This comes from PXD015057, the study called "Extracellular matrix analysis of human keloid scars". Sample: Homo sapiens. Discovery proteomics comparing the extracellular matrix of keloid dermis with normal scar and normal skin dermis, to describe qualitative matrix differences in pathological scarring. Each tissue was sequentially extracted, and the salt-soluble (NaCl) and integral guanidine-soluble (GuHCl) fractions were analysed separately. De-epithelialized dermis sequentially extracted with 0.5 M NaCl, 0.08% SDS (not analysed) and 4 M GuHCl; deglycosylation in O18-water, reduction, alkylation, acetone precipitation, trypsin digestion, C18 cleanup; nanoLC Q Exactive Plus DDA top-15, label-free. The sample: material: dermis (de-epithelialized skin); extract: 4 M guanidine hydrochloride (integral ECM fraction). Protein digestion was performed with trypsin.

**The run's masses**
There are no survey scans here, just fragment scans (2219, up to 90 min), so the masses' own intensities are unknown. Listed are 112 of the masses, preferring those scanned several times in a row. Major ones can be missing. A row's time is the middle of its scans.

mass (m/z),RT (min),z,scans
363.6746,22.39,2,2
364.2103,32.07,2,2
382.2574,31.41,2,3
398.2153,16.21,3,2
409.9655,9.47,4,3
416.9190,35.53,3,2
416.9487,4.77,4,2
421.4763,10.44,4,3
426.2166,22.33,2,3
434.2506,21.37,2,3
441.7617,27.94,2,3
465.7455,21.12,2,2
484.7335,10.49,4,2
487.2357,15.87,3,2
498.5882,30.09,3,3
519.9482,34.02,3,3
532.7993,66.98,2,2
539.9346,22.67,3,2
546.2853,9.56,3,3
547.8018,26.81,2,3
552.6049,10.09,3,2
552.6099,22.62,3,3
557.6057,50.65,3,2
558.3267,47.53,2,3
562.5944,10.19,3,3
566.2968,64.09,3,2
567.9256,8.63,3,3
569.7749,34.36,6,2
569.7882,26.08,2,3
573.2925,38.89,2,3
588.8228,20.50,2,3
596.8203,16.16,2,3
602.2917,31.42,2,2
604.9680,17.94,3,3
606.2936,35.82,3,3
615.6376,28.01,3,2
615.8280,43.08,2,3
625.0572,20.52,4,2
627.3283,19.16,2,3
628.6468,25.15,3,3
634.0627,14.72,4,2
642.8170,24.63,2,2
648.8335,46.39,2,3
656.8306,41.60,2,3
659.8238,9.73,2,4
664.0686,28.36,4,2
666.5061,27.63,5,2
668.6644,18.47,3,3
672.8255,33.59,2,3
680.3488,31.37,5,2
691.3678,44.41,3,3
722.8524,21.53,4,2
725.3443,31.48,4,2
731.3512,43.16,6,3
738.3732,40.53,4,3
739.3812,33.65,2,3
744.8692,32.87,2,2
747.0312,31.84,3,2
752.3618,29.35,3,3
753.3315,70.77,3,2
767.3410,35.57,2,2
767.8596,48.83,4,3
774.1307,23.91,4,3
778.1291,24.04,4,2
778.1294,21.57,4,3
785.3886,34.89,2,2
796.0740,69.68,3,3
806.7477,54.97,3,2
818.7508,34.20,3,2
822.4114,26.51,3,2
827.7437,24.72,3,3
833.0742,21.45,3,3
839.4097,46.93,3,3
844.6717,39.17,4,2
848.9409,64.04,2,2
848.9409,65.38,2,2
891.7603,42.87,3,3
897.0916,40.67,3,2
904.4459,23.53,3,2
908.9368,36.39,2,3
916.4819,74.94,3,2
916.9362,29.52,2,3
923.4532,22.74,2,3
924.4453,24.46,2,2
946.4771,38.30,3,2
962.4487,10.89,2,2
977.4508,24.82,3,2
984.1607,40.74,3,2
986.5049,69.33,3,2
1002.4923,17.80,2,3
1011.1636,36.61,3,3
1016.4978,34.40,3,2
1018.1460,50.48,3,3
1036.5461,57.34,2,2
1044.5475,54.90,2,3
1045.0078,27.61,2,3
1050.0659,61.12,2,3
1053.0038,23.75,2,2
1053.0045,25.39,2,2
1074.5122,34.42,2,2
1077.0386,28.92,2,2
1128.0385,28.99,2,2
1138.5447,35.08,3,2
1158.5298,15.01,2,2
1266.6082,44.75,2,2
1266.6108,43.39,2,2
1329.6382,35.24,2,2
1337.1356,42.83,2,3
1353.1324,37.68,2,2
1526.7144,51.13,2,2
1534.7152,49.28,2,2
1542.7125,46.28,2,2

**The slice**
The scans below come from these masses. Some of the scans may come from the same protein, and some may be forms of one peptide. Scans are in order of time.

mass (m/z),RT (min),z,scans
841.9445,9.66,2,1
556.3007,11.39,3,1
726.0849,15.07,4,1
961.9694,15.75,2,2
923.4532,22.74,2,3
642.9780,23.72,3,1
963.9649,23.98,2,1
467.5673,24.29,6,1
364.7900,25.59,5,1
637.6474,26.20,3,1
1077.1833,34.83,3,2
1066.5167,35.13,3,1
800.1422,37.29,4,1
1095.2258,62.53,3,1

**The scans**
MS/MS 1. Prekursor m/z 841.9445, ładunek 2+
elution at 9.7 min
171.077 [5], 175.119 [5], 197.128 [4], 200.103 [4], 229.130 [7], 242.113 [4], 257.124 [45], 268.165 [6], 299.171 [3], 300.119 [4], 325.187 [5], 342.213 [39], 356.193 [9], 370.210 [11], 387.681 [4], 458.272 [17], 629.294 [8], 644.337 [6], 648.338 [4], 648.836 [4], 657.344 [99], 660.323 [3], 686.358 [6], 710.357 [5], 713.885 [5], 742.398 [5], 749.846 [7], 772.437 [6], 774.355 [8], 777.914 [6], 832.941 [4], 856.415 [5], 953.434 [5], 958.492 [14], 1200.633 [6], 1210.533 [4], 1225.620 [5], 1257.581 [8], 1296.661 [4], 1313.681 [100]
Labelled peaks:
mz,ion
175.12,y1
458.27,y4
644.34,y6
772.44,y7
958.49,y9
1200.63,y12
1313.68,y13
657.34,y13²⁺
713.89,y14²⁺
742.40,y15²⁺
777.91,y16²⁺
200.10,b3
257.12,b4
370.21,b5
1225.62,b14
1296.66,y13-NH3
648.34,y13-H2O²⁺
648.84,y13-NH3²⁺
229.13,a4
342.21,a5
832.94,precursor-H2O²⁺
171.08,int(P[Oxidation]G)
300.12,int(GEP[Oxidation])
356.19,int(P[Oxidation]GGK)
Top hit: GAAGIP[Oxidation]GGKGEKGEP[Oxidation]GLR
Est. probability: 75%
From: Collagen alpha-2(I) chain (COL1A2, P08123), if the peptide is right

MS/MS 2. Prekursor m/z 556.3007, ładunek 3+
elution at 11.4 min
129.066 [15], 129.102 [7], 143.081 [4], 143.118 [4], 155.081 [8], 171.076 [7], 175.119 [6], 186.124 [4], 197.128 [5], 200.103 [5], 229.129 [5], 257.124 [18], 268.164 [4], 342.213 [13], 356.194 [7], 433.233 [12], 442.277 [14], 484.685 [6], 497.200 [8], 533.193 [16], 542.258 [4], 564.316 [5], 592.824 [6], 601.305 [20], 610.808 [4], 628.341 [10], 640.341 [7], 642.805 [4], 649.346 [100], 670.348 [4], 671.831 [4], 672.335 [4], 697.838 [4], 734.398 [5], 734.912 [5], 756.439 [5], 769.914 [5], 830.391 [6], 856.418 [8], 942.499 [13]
Labelled peaks:
mz,ion
175.12,y1
442.28,y4
628.34,y6
756.44,y7
942.50,y9
564.32,y11²⁺
592.82,y12²⁺
649.35,y13²⁺
734.40,y15²⁺
769.91,y16²⁺
129.07,b2
200.10,b3
257.12,b4
640.34,y13-H2O²⁺
229.13,a4
143.08,int(AA)
155.08,int(PG)
171.08,int(P[Oxidation]G)
186.12,int(GK)
268.16,int(PGL)
356.19,int(P[Oxidation]GGK)
542.26,int(P[Oxidation]GGKGE)
Top hit: GAAGIP[Oxidation]GGKGEKGEPGLR
Est. probability: 90%
From: Collagen alpha-2(I) chain (COL1A2, P08123)

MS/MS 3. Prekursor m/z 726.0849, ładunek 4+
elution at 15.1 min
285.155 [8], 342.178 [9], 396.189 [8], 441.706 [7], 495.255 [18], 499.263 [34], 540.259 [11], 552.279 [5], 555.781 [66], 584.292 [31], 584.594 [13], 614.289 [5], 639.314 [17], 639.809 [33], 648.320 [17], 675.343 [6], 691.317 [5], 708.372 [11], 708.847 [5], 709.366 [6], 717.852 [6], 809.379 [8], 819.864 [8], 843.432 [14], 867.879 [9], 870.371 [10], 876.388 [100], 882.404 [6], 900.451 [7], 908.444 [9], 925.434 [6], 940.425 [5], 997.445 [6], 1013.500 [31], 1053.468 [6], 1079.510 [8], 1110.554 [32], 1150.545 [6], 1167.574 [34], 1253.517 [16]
Labelled peaks:
mz,ion
499.26,y5
614.29,y6
882.40,y9
441.71,y9²⁺
1053.47,y11
691.32,y14²⁺
819.86,y17²⁺
876.39,y18²⁺
584.59,y18³⁺
940.43,y20²⁺
997.45,y21²⁺
396.19,b5
495.26,b6
552.28,b7
639.31,b8
809.38,b10
908.44,b11
1079.51,b13
1150.55,b14
867.88,y18-NH3²⁺
285.16,int(GAVG)
342.18,int(VNGA)
Top hit: GPP[Oxidation]GAVGSP[Oxidation]GVNGAP[Oxidation]GEAGRDGNPGNDGPP[Oxidation]GR
Est. probability: 35%
From: Collagen alpha-2(I) chain (COL1A2, P08123), if the peptide is right

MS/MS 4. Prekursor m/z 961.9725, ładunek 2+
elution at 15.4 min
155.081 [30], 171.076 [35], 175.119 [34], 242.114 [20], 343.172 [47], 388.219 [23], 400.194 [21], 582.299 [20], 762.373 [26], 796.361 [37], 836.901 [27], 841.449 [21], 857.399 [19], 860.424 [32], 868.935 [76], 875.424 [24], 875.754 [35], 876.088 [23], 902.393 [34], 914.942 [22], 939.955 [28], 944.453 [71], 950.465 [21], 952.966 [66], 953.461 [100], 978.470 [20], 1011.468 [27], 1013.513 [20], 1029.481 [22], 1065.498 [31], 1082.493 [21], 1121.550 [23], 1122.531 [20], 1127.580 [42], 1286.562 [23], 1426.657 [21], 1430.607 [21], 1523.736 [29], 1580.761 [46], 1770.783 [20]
Labelled peaks:
mz,ion
175.12,y1
841.45,y9
1127.58,y13
1523.74,y17
762.37,y17²⁺
1580.76,y18
868.94,y19²⁺
343.17,b3
400.19,b4
796.36,b8
1082.49,b12
860.42,y19-NH3²⁺
952.97,precursor-H2O²⁺
953.46,precursor-NH3²⁺
155.08,int(GP)
171.08,int(P[Oxidation]G)
Top hit: GERGPP[Oxidation]GESGAAGPTGPIGSR
Est. probability: 35%
From: Collagen alpha-2(I) chain (COL1A2, P08123), if the peptide is right

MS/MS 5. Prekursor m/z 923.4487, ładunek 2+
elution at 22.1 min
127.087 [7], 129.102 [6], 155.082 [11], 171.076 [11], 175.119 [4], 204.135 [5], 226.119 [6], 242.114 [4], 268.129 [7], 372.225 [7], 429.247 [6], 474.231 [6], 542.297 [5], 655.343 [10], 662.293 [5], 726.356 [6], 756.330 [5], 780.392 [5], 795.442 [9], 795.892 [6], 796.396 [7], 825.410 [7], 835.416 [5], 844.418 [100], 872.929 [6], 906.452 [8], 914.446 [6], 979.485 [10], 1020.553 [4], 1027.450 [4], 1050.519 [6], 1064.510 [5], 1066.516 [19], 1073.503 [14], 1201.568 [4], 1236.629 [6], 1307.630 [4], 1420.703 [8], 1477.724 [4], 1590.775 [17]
Labelled peaks:
mz,ion
204.14,y2
372.23,y4
429.25,y5
542.30,y6
655.34,y7
825.41,y9
979.49,y11
1066.52,y12
1236.63,y14
1420.70,y16
1477.72,y17
1590.78,y18
795.89,y18²⁺
844.42,y19²⁺
872.93,y20²⁺
780.39,b9
129.10,y1-H2O
835.42,y19-H2O²⁺
914.45,precursor-H2O²⁺
127.09,int(GP-CO)
155.08,int(GP)
171.08,int(P[Oxidation]G)
226.12,int(GPA)
242.11,int(GPS)
268.13,int(GPP[Oxidation])
796.40,y18²⁺ 13C
Top hit: TGPP[Oxidation]GPSGISGPP[Oxidation]GP[Oxidation]P[Oxidation]GPAGK
Est. probability: 75%
From: Collagen alpha-2(I) chain (COL1A2, P08123), if the peptide is right

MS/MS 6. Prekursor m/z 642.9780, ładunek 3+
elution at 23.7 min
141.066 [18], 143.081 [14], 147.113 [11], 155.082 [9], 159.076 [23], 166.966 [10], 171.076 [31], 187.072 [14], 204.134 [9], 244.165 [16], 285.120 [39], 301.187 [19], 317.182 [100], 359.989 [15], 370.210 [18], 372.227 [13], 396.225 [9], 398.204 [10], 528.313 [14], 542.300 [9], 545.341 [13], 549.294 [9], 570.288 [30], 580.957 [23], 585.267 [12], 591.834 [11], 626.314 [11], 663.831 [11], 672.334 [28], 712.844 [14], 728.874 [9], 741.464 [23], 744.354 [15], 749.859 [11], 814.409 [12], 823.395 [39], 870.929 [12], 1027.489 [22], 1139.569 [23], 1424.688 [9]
Labelled peaks:
mz,ion
147.11,y1
204.13,y2
317.18,y3
744.35,y8
1139.57,y12
570.29,y12²⁺
672.33,y14²⁺
728.87,y15²⁺
814.41,y17²⁺
870.93,y18²⁺
580.96,y18³⁺
187.07,b2
159.08,a2
143.08,int(P[Oxidation]G-CO)
155.08,int(GP)
171.08,int(P[Oxidation]G)
285.12,int(P[Oxidation]GN)
396.23,int(P[Oxidation]GPK)
398.20,int(P[Oxidation]GNI)
Top hit: GEP[Oxidation]GNIGFP[Oxidation]GPKGPTGDP[Oxidation]GK
Est. probability: 35%
From: Collagen alpha-2(I) chain (COL1A2, P08123), if the peptide is right

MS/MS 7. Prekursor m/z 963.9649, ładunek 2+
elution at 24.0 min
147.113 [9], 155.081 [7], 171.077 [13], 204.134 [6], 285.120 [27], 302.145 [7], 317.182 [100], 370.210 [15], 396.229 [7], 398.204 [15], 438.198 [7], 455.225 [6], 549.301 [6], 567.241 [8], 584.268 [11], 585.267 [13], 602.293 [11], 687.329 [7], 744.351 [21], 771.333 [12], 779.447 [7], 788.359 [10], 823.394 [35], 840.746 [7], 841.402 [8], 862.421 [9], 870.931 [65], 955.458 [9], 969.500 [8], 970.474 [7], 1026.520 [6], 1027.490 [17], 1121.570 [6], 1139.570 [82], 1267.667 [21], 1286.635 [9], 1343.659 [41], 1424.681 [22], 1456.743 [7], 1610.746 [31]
Labelled peaks:
mz,ion
147.11,y1
204.13,y2
317.18,y3
687.33,y7
744.35,y8
969.50,y10
1026.52,y11
1139.57,y12
1286.64,y13
1343.66,y14
1456.74,y15
870.93,y18²⁺
584.27,b6
788.36,b8
1610.75,b17
862.42,y18-NH3²⁺
567.24,b6-NH3
771.33,b8-NH3
955.46,precursor-NH3²⁺
155.08,int(GP)
171.08,int(P[Oxidation]G)
285.12,int(P[Oxidation]GN)
398.20,int(P[Oxidation]GNI)
455.23,int(P[Oxidation]GNIG)
602.29,int(P[Oxidation]GNIGF)
Top hit: GEP[Oxidation]GNIGFP[Oxidation]GPKGPTGDP[Oxidation]GK
Est. probability: 70%
From: Collagen alpha-2(I) chain (COL1A2, P08123), if the peptide is right

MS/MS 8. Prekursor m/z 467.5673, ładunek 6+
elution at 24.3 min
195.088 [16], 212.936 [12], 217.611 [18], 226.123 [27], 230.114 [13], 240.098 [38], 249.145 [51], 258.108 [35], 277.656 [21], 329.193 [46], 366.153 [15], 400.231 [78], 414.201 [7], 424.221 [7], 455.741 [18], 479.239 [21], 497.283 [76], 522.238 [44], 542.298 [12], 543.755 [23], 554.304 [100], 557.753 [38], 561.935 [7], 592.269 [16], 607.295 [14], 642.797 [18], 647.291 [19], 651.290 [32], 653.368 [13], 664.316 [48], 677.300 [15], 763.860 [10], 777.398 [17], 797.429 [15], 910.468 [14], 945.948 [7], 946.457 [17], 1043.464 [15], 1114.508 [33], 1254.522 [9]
Labelled peaks:
mz,ion
329.19,y3
400.23,y4
497.28,y5
249.15,y5²⁺
554.30,y6
277.66,y6²⁺
653.37,y7
797.43,y9
910.47,y10
455.74,y10²⁺
195.09,b2
366.15,b4
479.24,b5
607.30,b6
664.32,b7
777.40,b8
945.95,b20²⁺
647.29,b7-NH3
240.10,int(P[Oxidation]GS-H2O)
258.11,int(P[Oxidation]GS)
414.20,int(P[Oxidation]GSVG)
Top hit: GHNGLQGLP[Oxidation]GIAGHHGDQGAP[Oxidation]GSVGPAGPR
Est. probability: 35%
From: Collagen alpha-2(I) chain (COL1A2, P08123), if the peptide is right

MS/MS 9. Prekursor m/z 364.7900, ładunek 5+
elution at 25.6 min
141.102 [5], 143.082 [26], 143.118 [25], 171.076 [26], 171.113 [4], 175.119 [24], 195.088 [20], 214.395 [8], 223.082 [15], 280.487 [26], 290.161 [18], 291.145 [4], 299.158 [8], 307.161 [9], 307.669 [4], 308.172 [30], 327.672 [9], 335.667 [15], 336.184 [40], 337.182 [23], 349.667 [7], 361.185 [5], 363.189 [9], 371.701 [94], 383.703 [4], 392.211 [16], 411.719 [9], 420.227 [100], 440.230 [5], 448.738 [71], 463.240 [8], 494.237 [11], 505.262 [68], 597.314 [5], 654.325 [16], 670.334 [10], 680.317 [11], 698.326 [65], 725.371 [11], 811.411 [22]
Labelled peaks:
mz,ion
175.12,y1
361.19,y3
307.67,y5²⁺
336.18,y6²⁺
371.70,y7²⁺
420.23,y8²⁺
280.49,y8³⁺
448.74,y9²⁺
505.26,y10²⁺
337.18,y10³⁺
171.11,b2
308.17,b3
494.24,b5
698.33,b7
349.67,b7²⁺
811.41,b8
597.31,y5-NH3
299.16,y5-NH3²⁺
654.33,y6-NH3
327.67,y6-NH3²⁺
725.37,y7-NH3
363.19,y7-NH3²⁺
411.72,y8-NH3²⁺
440.23,y9-NH3²⁺
290.16,b3-H2O
680.32,b7-H2O
143.12,a2
670.33,a7
143.08,int(P[Oxidation]G-CO)
171.08,int(P[Oxidation]G)
195.09,int(HG)
Top hit: GLHGEFGLP[Oxidation]GPAGPRGER
Est. probability: 90%
From: Collagen alpha-2(I) chain (COL1A2, P08123)

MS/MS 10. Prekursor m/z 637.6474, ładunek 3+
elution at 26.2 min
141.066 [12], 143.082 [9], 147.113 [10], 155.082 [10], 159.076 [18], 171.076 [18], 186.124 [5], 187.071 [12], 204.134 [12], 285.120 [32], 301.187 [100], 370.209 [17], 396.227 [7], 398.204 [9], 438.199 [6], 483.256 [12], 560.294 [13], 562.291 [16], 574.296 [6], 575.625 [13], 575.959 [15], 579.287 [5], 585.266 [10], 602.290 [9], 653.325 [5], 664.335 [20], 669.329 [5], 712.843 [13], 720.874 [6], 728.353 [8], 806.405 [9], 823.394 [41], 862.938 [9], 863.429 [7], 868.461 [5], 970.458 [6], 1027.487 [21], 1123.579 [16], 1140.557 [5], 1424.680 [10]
Labelled peaks:
mz,ion
147.11,y1
204.13,y2
301.19,y3
728.35,y8
1123.58,y12
562.29,y12²⁺
664.34,y14²⁺
720.87,y15²⁺
806.41,y17²⁺
862.94,y18²⁺
575.63,y18³⁺
187.07,b2
669.33,b14²⁺
186.12,y2-H2O
398.20,y4-H2O
653.33,y7-H2O
159.08,a2
143.08,int(P[Oxidation]G-CO)
155.08,int(GP)
171.08,int(P[Oxidation]G)
285.12,int(P[Oxidation]GN)
396.23,int(P[Oxidation]GPK)
602.29,int(P[Oxidation]GNIGF)
575.96,y18³⁺ 13C
Top hit: GEP[Oxidation]GNIGFP[Oxidation]GPKGPTGDPGK
Est. probability: 70%
From: Collagen alpha-2(I) chain (COL1A2, P08123), if the peptide is right

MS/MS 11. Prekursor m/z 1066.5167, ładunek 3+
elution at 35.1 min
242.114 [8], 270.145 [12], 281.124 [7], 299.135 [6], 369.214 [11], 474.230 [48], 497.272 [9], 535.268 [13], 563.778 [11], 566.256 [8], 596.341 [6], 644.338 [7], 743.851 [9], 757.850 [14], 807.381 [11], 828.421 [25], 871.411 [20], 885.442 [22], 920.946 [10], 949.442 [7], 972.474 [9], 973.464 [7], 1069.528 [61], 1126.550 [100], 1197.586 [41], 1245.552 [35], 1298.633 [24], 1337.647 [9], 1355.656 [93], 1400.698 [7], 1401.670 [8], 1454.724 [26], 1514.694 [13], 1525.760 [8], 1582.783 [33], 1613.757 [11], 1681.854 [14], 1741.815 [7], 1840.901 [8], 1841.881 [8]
Labelled peaks:
mz,ion
474.23,y4
644.34,y6
828.42,y8
885.44,y9
972.47,y10
1069.53,y11
535.27,y11²⁺
1126.55,y12
563.78,y12²⁺
1197.59,y13
1298.63,y14
1355.66,y15
1454.72,y16
1525.76,y17
1582.78,y18
1681.85,y19
242.11,b3
299.14,b4
566.26,b7
1337.65,y15-H2O
281.12,b4-H2O
1245.55,b14-H2O
Top hit: GPSGPP[Oxidation]GPDGNKGEPGVVGAVGTAGPSGPSGLP[Oxidation]GER
Est. probability: 35%
From: Collagen alpha-2(I) chain (COL1A2, P08123), if the peptide is right

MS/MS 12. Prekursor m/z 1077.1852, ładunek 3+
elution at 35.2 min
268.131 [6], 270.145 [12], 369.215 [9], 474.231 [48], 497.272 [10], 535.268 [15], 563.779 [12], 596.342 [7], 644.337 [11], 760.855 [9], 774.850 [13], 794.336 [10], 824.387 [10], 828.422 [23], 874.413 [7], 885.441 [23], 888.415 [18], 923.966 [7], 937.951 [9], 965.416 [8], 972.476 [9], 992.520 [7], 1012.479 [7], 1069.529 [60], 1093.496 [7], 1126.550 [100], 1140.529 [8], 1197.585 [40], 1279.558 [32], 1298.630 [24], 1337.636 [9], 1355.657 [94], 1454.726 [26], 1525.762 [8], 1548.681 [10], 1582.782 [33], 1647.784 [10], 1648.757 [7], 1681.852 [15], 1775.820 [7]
Labelled peaks:
mz,ion
474.23,y4
644.34,y6
828.42,y8
885.44,y9
972.48,y10
1069.53,y11
535.27,y11²⁺
1126.55,y12
563.78,y12²⁺
1197.59,y13
1298.63,y14
1355.66,y15
1454.73,y16
1525.76,y17
1582.78,y18
1681.85,y19
794.34,b9
1093.50,b12
1279.56,b14
1548.68,b17
774.85,b17²⁺
824.39,b18²⁺
1775.82,b20
888.42,b20²⁺
937.95,b21²⁺
1337.64,y15-H2O
268.13,int(P[Oxidation]GP)
270.15,int(P[Oxidation]GV)
369.22,int(P[Oxidation]GVV)
497.27,int(P[Oxidation]GVVGA)
Top hit: GPSGP[Oxidation]P[Oxidation]GPDGNKGEP[Oxidation]GVVGAVGTAGPSGPSGLP[Oxidation]GER
Est. probability: 10%
Close rivals: GPSGPP[Oxidation]GP[Oxidation]DGNKGEP[Oxidation]GVVGAVGTAGPSGPSGLP[Oxidation]GER 10%; GP[Oxidation]SGPP[Oxidation]GPDGNKGEP[Oxidation]GVVGAVGTAGPSGPSGLP[Oxidation]GER 10%
From: Collagen alpha-2(I) chain (COL1A2, P08123), if the peptide is right

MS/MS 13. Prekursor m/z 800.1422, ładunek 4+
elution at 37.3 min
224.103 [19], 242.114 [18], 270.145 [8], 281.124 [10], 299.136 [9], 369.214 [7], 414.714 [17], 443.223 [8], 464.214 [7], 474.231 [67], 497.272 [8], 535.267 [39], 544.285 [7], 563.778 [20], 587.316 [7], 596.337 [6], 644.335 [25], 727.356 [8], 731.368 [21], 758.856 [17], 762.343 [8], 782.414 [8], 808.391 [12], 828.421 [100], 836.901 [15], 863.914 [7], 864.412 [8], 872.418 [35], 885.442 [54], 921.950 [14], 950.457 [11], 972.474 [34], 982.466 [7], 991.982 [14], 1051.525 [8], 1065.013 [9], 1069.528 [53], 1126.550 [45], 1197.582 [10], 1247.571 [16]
Labelled peaks:
mz,ion
474.23,y4
587.32,y5
644.34,y6
731.37,y7
828.42,y8
414.71,y8²⁺
885.44,y9
443.22,y9²⁺
972.47,y10
1069.53,y11
535.27,y11²⁺
1126.55,y12
563.78,y12²⁺
1197.58,y13
242.11,b3
299.14,b4
762.34,b9
1247.57,b14
758.86,b17²⁺
808.39,b18²⁺
836.90,b19²⁺
872.42,b20²⁺
921.95,b21²⁺
950.46,b22²⁺
1065.01,b25²⁺
1051.53,y11-H2O
224.10,b3-H2O
281.12,b4-H2O
991.98,b23-H2O²⁺
270.15,int(P[Oxidation]GV)
369.21,int(P[Oxidation]GVV)
464.21,int(PPGPD)
497.27,int(P[Oxidation]GVVGA)
Top hit: GPSGPPGPDGNKGEP[Oxidation]GVVGAVGTAGPSGPSGLP[Oxidation]GER
Est. probability: 70%
From: Collagen alpha-2(I) chain (COL1A2, P08123), if the peptide is right

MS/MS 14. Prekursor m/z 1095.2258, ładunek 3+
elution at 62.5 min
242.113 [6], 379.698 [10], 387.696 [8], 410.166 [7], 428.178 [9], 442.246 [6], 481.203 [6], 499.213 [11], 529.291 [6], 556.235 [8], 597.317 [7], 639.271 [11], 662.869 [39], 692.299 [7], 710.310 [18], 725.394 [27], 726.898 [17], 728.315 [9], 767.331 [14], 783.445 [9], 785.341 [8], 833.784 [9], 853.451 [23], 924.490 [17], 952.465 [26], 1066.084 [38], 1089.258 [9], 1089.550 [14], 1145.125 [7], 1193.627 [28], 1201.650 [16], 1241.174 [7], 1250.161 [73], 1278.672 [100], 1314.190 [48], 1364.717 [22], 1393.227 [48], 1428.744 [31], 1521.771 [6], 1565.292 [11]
Labelled peaks:
mz,ion
387.70,y7²⁺
529.29,y10²⁺
662.87,y13²⁺
726.90,y15²⁺
783.45,y16²⁺
1066.08,y22²⁺
1145.13,y24²⁺
1201.65,y25²⁺
1250.16,y26²⁺
1278.67,y27²⁺
1314.19,y28²⁺
1364.72,y29²⁺
1393.23,y30²⁺
1428.74,y31²⁺
1521.77,y33²⁺
1565.29,y34²⁺
242.11,b3
428.18,b5
499.21,b6
556.24,b7
728.32,b9
785.34,b10
1241.17,y26-H2O²⁺
410.17,b5-H2O
481.20,b6-H2O
639.27,b8-H2O
710.31,b9-H2O
767.33,b10-H2O
1089.55,precursor-NH3³⁺
Top hit: GPSGEAGTAGPP[Oxidation]GTP[Oxidation]GPQGLLGAPGILGLP[Oxidation]GSRGER
Est. probability: 30%
Close rivals: GPSGEAGTAGPP[Oxidation]GTP[Oxidation]GPQGLLGAP[Oxidation]GILGLPGSRGER 5%
From: Collagen alpha-2(I) chain (COL1A2, P08123), if the peptide is right

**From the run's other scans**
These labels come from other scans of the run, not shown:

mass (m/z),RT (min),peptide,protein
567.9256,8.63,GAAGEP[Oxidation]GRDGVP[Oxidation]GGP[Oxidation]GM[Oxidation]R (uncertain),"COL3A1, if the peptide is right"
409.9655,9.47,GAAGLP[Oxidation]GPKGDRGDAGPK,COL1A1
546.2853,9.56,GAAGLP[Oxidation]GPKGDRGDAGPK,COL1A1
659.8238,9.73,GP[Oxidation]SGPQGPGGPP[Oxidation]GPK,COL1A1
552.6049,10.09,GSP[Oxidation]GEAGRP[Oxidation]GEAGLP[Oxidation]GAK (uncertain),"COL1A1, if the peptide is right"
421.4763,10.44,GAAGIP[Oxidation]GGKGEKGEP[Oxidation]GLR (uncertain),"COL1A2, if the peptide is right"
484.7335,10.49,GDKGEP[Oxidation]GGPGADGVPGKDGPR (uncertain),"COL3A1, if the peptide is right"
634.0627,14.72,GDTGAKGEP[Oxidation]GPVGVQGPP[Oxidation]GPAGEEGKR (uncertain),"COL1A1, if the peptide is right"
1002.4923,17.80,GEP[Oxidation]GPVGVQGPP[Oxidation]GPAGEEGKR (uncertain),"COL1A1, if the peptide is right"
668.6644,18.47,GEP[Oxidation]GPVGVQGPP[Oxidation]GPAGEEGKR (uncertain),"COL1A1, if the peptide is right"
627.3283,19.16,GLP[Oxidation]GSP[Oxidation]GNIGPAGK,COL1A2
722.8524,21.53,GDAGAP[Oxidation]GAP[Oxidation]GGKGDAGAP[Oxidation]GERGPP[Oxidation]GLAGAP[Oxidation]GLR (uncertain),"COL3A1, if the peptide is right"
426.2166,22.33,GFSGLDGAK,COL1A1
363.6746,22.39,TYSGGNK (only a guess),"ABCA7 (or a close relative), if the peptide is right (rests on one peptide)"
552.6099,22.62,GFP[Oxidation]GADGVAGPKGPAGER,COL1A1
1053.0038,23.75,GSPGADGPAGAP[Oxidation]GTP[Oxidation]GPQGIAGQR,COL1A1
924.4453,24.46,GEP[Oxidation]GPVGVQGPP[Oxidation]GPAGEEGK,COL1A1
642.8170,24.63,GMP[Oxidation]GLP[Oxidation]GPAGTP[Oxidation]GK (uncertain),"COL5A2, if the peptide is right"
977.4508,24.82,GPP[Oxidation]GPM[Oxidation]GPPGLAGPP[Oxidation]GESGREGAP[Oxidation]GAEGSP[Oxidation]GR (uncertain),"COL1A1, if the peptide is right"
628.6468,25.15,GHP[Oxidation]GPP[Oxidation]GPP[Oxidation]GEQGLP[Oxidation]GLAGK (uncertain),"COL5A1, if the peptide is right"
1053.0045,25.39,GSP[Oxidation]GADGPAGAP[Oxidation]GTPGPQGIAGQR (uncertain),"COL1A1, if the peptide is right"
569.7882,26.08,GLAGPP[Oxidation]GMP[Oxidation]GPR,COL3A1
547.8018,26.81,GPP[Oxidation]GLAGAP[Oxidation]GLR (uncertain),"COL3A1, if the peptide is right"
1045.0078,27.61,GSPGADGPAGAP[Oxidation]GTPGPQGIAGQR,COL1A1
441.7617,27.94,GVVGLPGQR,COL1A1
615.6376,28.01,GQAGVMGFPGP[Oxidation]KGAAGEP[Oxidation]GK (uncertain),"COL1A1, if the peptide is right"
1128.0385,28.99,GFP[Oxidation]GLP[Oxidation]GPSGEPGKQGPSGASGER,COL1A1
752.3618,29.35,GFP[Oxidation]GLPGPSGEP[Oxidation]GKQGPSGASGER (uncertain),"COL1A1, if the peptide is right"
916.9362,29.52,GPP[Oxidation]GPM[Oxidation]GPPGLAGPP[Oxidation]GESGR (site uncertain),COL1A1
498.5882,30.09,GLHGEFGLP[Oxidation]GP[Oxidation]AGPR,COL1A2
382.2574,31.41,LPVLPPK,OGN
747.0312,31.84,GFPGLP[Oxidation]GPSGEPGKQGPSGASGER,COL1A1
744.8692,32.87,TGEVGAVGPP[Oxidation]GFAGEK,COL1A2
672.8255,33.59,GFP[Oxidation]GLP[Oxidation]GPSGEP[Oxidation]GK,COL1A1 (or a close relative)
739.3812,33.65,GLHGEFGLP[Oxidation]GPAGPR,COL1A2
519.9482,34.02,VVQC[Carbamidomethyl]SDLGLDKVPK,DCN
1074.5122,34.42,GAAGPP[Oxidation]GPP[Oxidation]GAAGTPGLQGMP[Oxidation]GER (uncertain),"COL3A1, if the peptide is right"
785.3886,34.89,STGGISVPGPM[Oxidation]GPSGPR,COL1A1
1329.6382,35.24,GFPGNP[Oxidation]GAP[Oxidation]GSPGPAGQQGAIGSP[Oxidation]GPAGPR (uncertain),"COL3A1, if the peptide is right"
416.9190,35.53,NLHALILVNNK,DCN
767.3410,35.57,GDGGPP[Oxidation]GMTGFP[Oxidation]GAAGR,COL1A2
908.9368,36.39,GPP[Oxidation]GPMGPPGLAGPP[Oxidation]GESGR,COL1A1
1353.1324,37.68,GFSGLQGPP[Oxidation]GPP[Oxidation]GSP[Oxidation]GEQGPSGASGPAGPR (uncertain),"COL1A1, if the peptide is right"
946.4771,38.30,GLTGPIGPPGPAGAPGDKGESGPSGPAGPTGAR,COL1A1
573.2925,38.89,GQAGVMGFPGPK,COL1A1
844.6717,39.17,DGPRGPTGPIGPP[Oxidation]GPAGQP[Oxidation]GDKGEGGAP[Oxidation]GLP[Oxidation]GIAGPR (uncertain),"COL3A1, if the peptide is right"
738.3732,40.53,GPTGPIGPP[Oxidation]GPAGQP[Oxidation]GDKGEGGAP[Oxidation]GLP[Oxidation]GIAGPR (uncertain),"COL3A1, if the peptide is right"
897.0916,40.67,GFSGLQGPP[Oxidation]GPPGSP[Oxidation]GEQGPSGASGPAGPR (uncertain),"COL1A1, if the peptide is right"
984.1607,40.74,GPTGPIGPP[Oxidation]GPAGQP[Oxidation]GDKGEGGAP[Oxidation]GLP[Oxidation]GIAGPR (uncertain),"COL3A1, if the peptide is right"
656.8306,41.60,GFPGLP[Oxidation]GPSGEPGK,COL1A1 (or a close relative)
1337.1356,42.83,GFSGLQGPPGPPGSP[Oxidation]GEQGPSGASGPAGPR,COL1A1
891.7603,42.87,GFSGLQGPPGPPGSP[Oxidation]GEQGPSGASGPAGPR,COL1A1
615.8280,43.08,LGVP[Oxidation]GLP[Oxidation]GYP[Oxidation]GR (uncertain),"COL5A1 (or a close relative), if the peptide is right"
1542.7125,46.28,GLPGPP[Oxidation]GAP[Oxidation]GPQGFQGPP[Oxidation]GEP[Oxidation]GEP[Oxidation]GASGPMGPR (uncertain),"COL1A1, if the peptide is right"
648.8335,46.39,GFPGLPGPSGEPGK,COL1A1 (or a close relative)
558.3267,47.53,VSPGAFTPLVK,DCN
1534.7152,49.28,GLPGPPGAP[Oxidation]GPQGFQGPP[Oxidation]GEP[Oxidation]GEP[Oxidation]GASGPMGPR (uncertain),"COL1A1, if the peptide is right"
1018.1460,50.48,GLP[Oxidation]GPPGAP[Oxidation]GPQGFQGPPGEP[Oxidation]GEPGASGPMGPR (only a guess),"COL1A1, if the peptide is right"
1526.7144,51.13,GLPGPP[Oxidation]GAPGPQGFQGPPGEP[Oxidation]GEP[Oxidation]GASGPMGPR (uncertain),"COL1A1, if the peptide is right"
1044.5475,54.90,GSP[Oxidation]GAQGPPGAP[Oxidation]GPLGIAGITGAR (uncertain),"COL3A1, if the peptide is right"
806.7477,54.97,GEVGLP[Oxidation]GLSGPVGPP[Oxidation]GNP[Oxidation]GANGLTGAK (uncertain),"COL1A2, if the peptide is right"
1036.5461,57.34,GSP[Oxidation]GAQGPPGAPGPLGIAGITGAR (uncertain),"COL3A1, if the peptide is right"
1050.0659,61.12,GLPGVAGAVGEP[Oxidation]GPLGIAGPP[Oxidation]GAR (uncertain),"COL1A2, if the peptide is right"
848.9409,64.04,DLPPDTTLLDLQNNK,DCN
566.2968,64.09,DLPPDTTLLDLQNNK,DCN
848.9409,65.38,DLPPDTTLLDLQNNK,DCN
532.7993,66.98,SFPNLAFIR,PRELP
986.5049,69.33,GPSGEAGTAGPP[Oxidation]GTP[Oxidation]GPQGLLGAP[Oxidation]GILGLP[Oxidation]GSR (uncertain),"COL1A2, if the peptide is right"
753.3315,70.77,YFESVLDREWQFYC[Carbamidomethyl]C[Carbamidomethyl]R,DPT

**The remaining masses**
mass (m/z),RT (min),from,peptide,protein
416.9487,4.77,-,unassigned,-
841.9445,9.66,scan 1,GAAGIP[Oxidation]GGKGEKGEP[Oxidation]GLR (uncertain),"COL1A2, if the peptide is right"
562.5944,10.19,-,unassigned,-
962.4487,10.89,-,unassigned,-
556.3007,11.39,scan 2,GAAGIP[Oxidation]GGKGEKGEPGLR,COL1A2
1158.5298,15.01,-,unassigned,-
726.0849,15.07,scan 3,GPP[Oxidation]GAVGSP[Oxidation]GVNGAP[Oxidation]GEAGRDGNPGNDGPP[Oxidation]GR (only a guess),"COL1A2, if the peptide is right"
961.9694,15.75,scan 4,GERGPP[Oxidation]GESGAAGPTGPIGSR (only a guess),"COL1A2, if the peptide is right"
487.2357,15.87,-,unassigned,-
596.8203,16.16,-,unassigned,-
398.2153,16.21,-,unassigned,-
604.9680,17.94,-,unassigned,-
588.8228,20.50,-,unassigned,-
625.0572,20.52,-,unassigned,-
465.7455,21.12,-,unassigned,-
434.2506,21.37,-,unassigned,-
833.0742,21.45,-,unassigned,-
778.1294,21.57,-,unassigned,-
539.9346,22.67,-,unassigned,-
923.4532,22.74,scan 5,TGPP[Oxidation]GPSGISGPP[Oxidation]GP[Oxidation]P[Oxidation]GPAGK (uncertain),"COL1A2, if the peptide is right"
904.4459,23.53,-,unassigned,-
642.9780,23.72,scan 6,GEP[Oxidation]GNIGFP[Oxidation]GPKGPTGDP[Oxidation]GK (only a guess),"COL1A2, if the peptide is right"
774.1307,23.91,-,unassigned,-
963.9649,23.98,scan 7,GEP[Oxidation]GNIGFP[Oxidation]GPKGPTGDP[Oxidation]GK (uncertain),"COL1A2, if the peptide is right"
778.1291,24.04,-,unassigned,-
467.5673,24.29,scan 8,GHNGLQGLP[Oxidation]GIAGHHGDQGAP[Oxidation]GSVGPAGPR (only a guess),"COL1A2, if the peptide is right"
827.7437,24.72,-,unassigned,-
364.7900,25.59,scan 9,GLHGEFGLP[Oxidation]GPAGPRGER,COL1A2
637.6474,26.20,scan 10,GEP[Oxidation]GNIGFP[Oxidation]GPKGPTGDPGK (uncertain),"COL1A2, if the peptide is right"
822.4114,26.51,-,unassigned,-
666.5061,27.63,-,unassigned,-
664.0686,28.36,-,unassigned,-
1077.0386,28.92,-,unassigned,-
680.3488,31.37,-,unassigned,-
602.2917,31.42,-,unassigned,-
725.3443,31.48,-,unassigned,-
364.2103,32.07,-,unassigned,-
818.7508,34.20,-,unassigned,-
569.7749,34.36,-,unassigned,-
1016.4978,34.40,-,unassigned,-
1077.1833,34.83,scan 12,GPSGP[Oxidation]P[Oxidation]GPDGNKGEP[Oxidation]GVVGAVGTAGPSGPSGLP[Oxidation]GER (only a guess),"COL1A2, if the peptide is right"
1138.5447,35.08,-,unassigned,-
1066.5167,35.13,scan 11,GPSGPP[Oxidation]GPDGNKGEPGVVGAVGTAGPSGPSGLP[Oxidation]GER (only a guess),"COL1A2, if the peptide is right"
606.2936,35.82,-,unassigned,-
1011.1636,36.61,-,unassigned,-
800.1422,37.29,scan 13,GPSGPPGPDGNKGEP[Oxidation]GVVGAVGTAGPSGPSGLP[Oxidation]GER (uncertain),"COL1A2, if the peptide is right"
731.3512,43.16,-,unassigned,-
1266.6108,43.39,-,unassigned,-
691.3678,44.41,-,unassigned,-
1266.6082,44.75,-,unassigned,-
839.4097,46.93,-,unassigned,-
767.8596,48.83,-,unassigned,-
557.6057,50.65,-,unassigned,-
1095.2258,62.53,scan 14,GPSGEAGTAGPP[Oxidation]GTP[Oxidation]GPQGLLGAPGILGLP[Oxidation]GSRGER (only a guess),"COL1A2, if the peptide is right"
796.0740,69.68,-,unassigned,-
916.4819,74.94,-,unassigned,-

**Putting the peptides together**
- Scans 2 and 9: 2 peptides of Collagen alpha-2(I) chain (COL1A2, P08123). These scans cover residues 574-591 and 646-663 of its 1366 residues. Scans 1, 3, 4, 5, 6, 7, 8, 10, 11, 12, 13 and 14 may belong here too.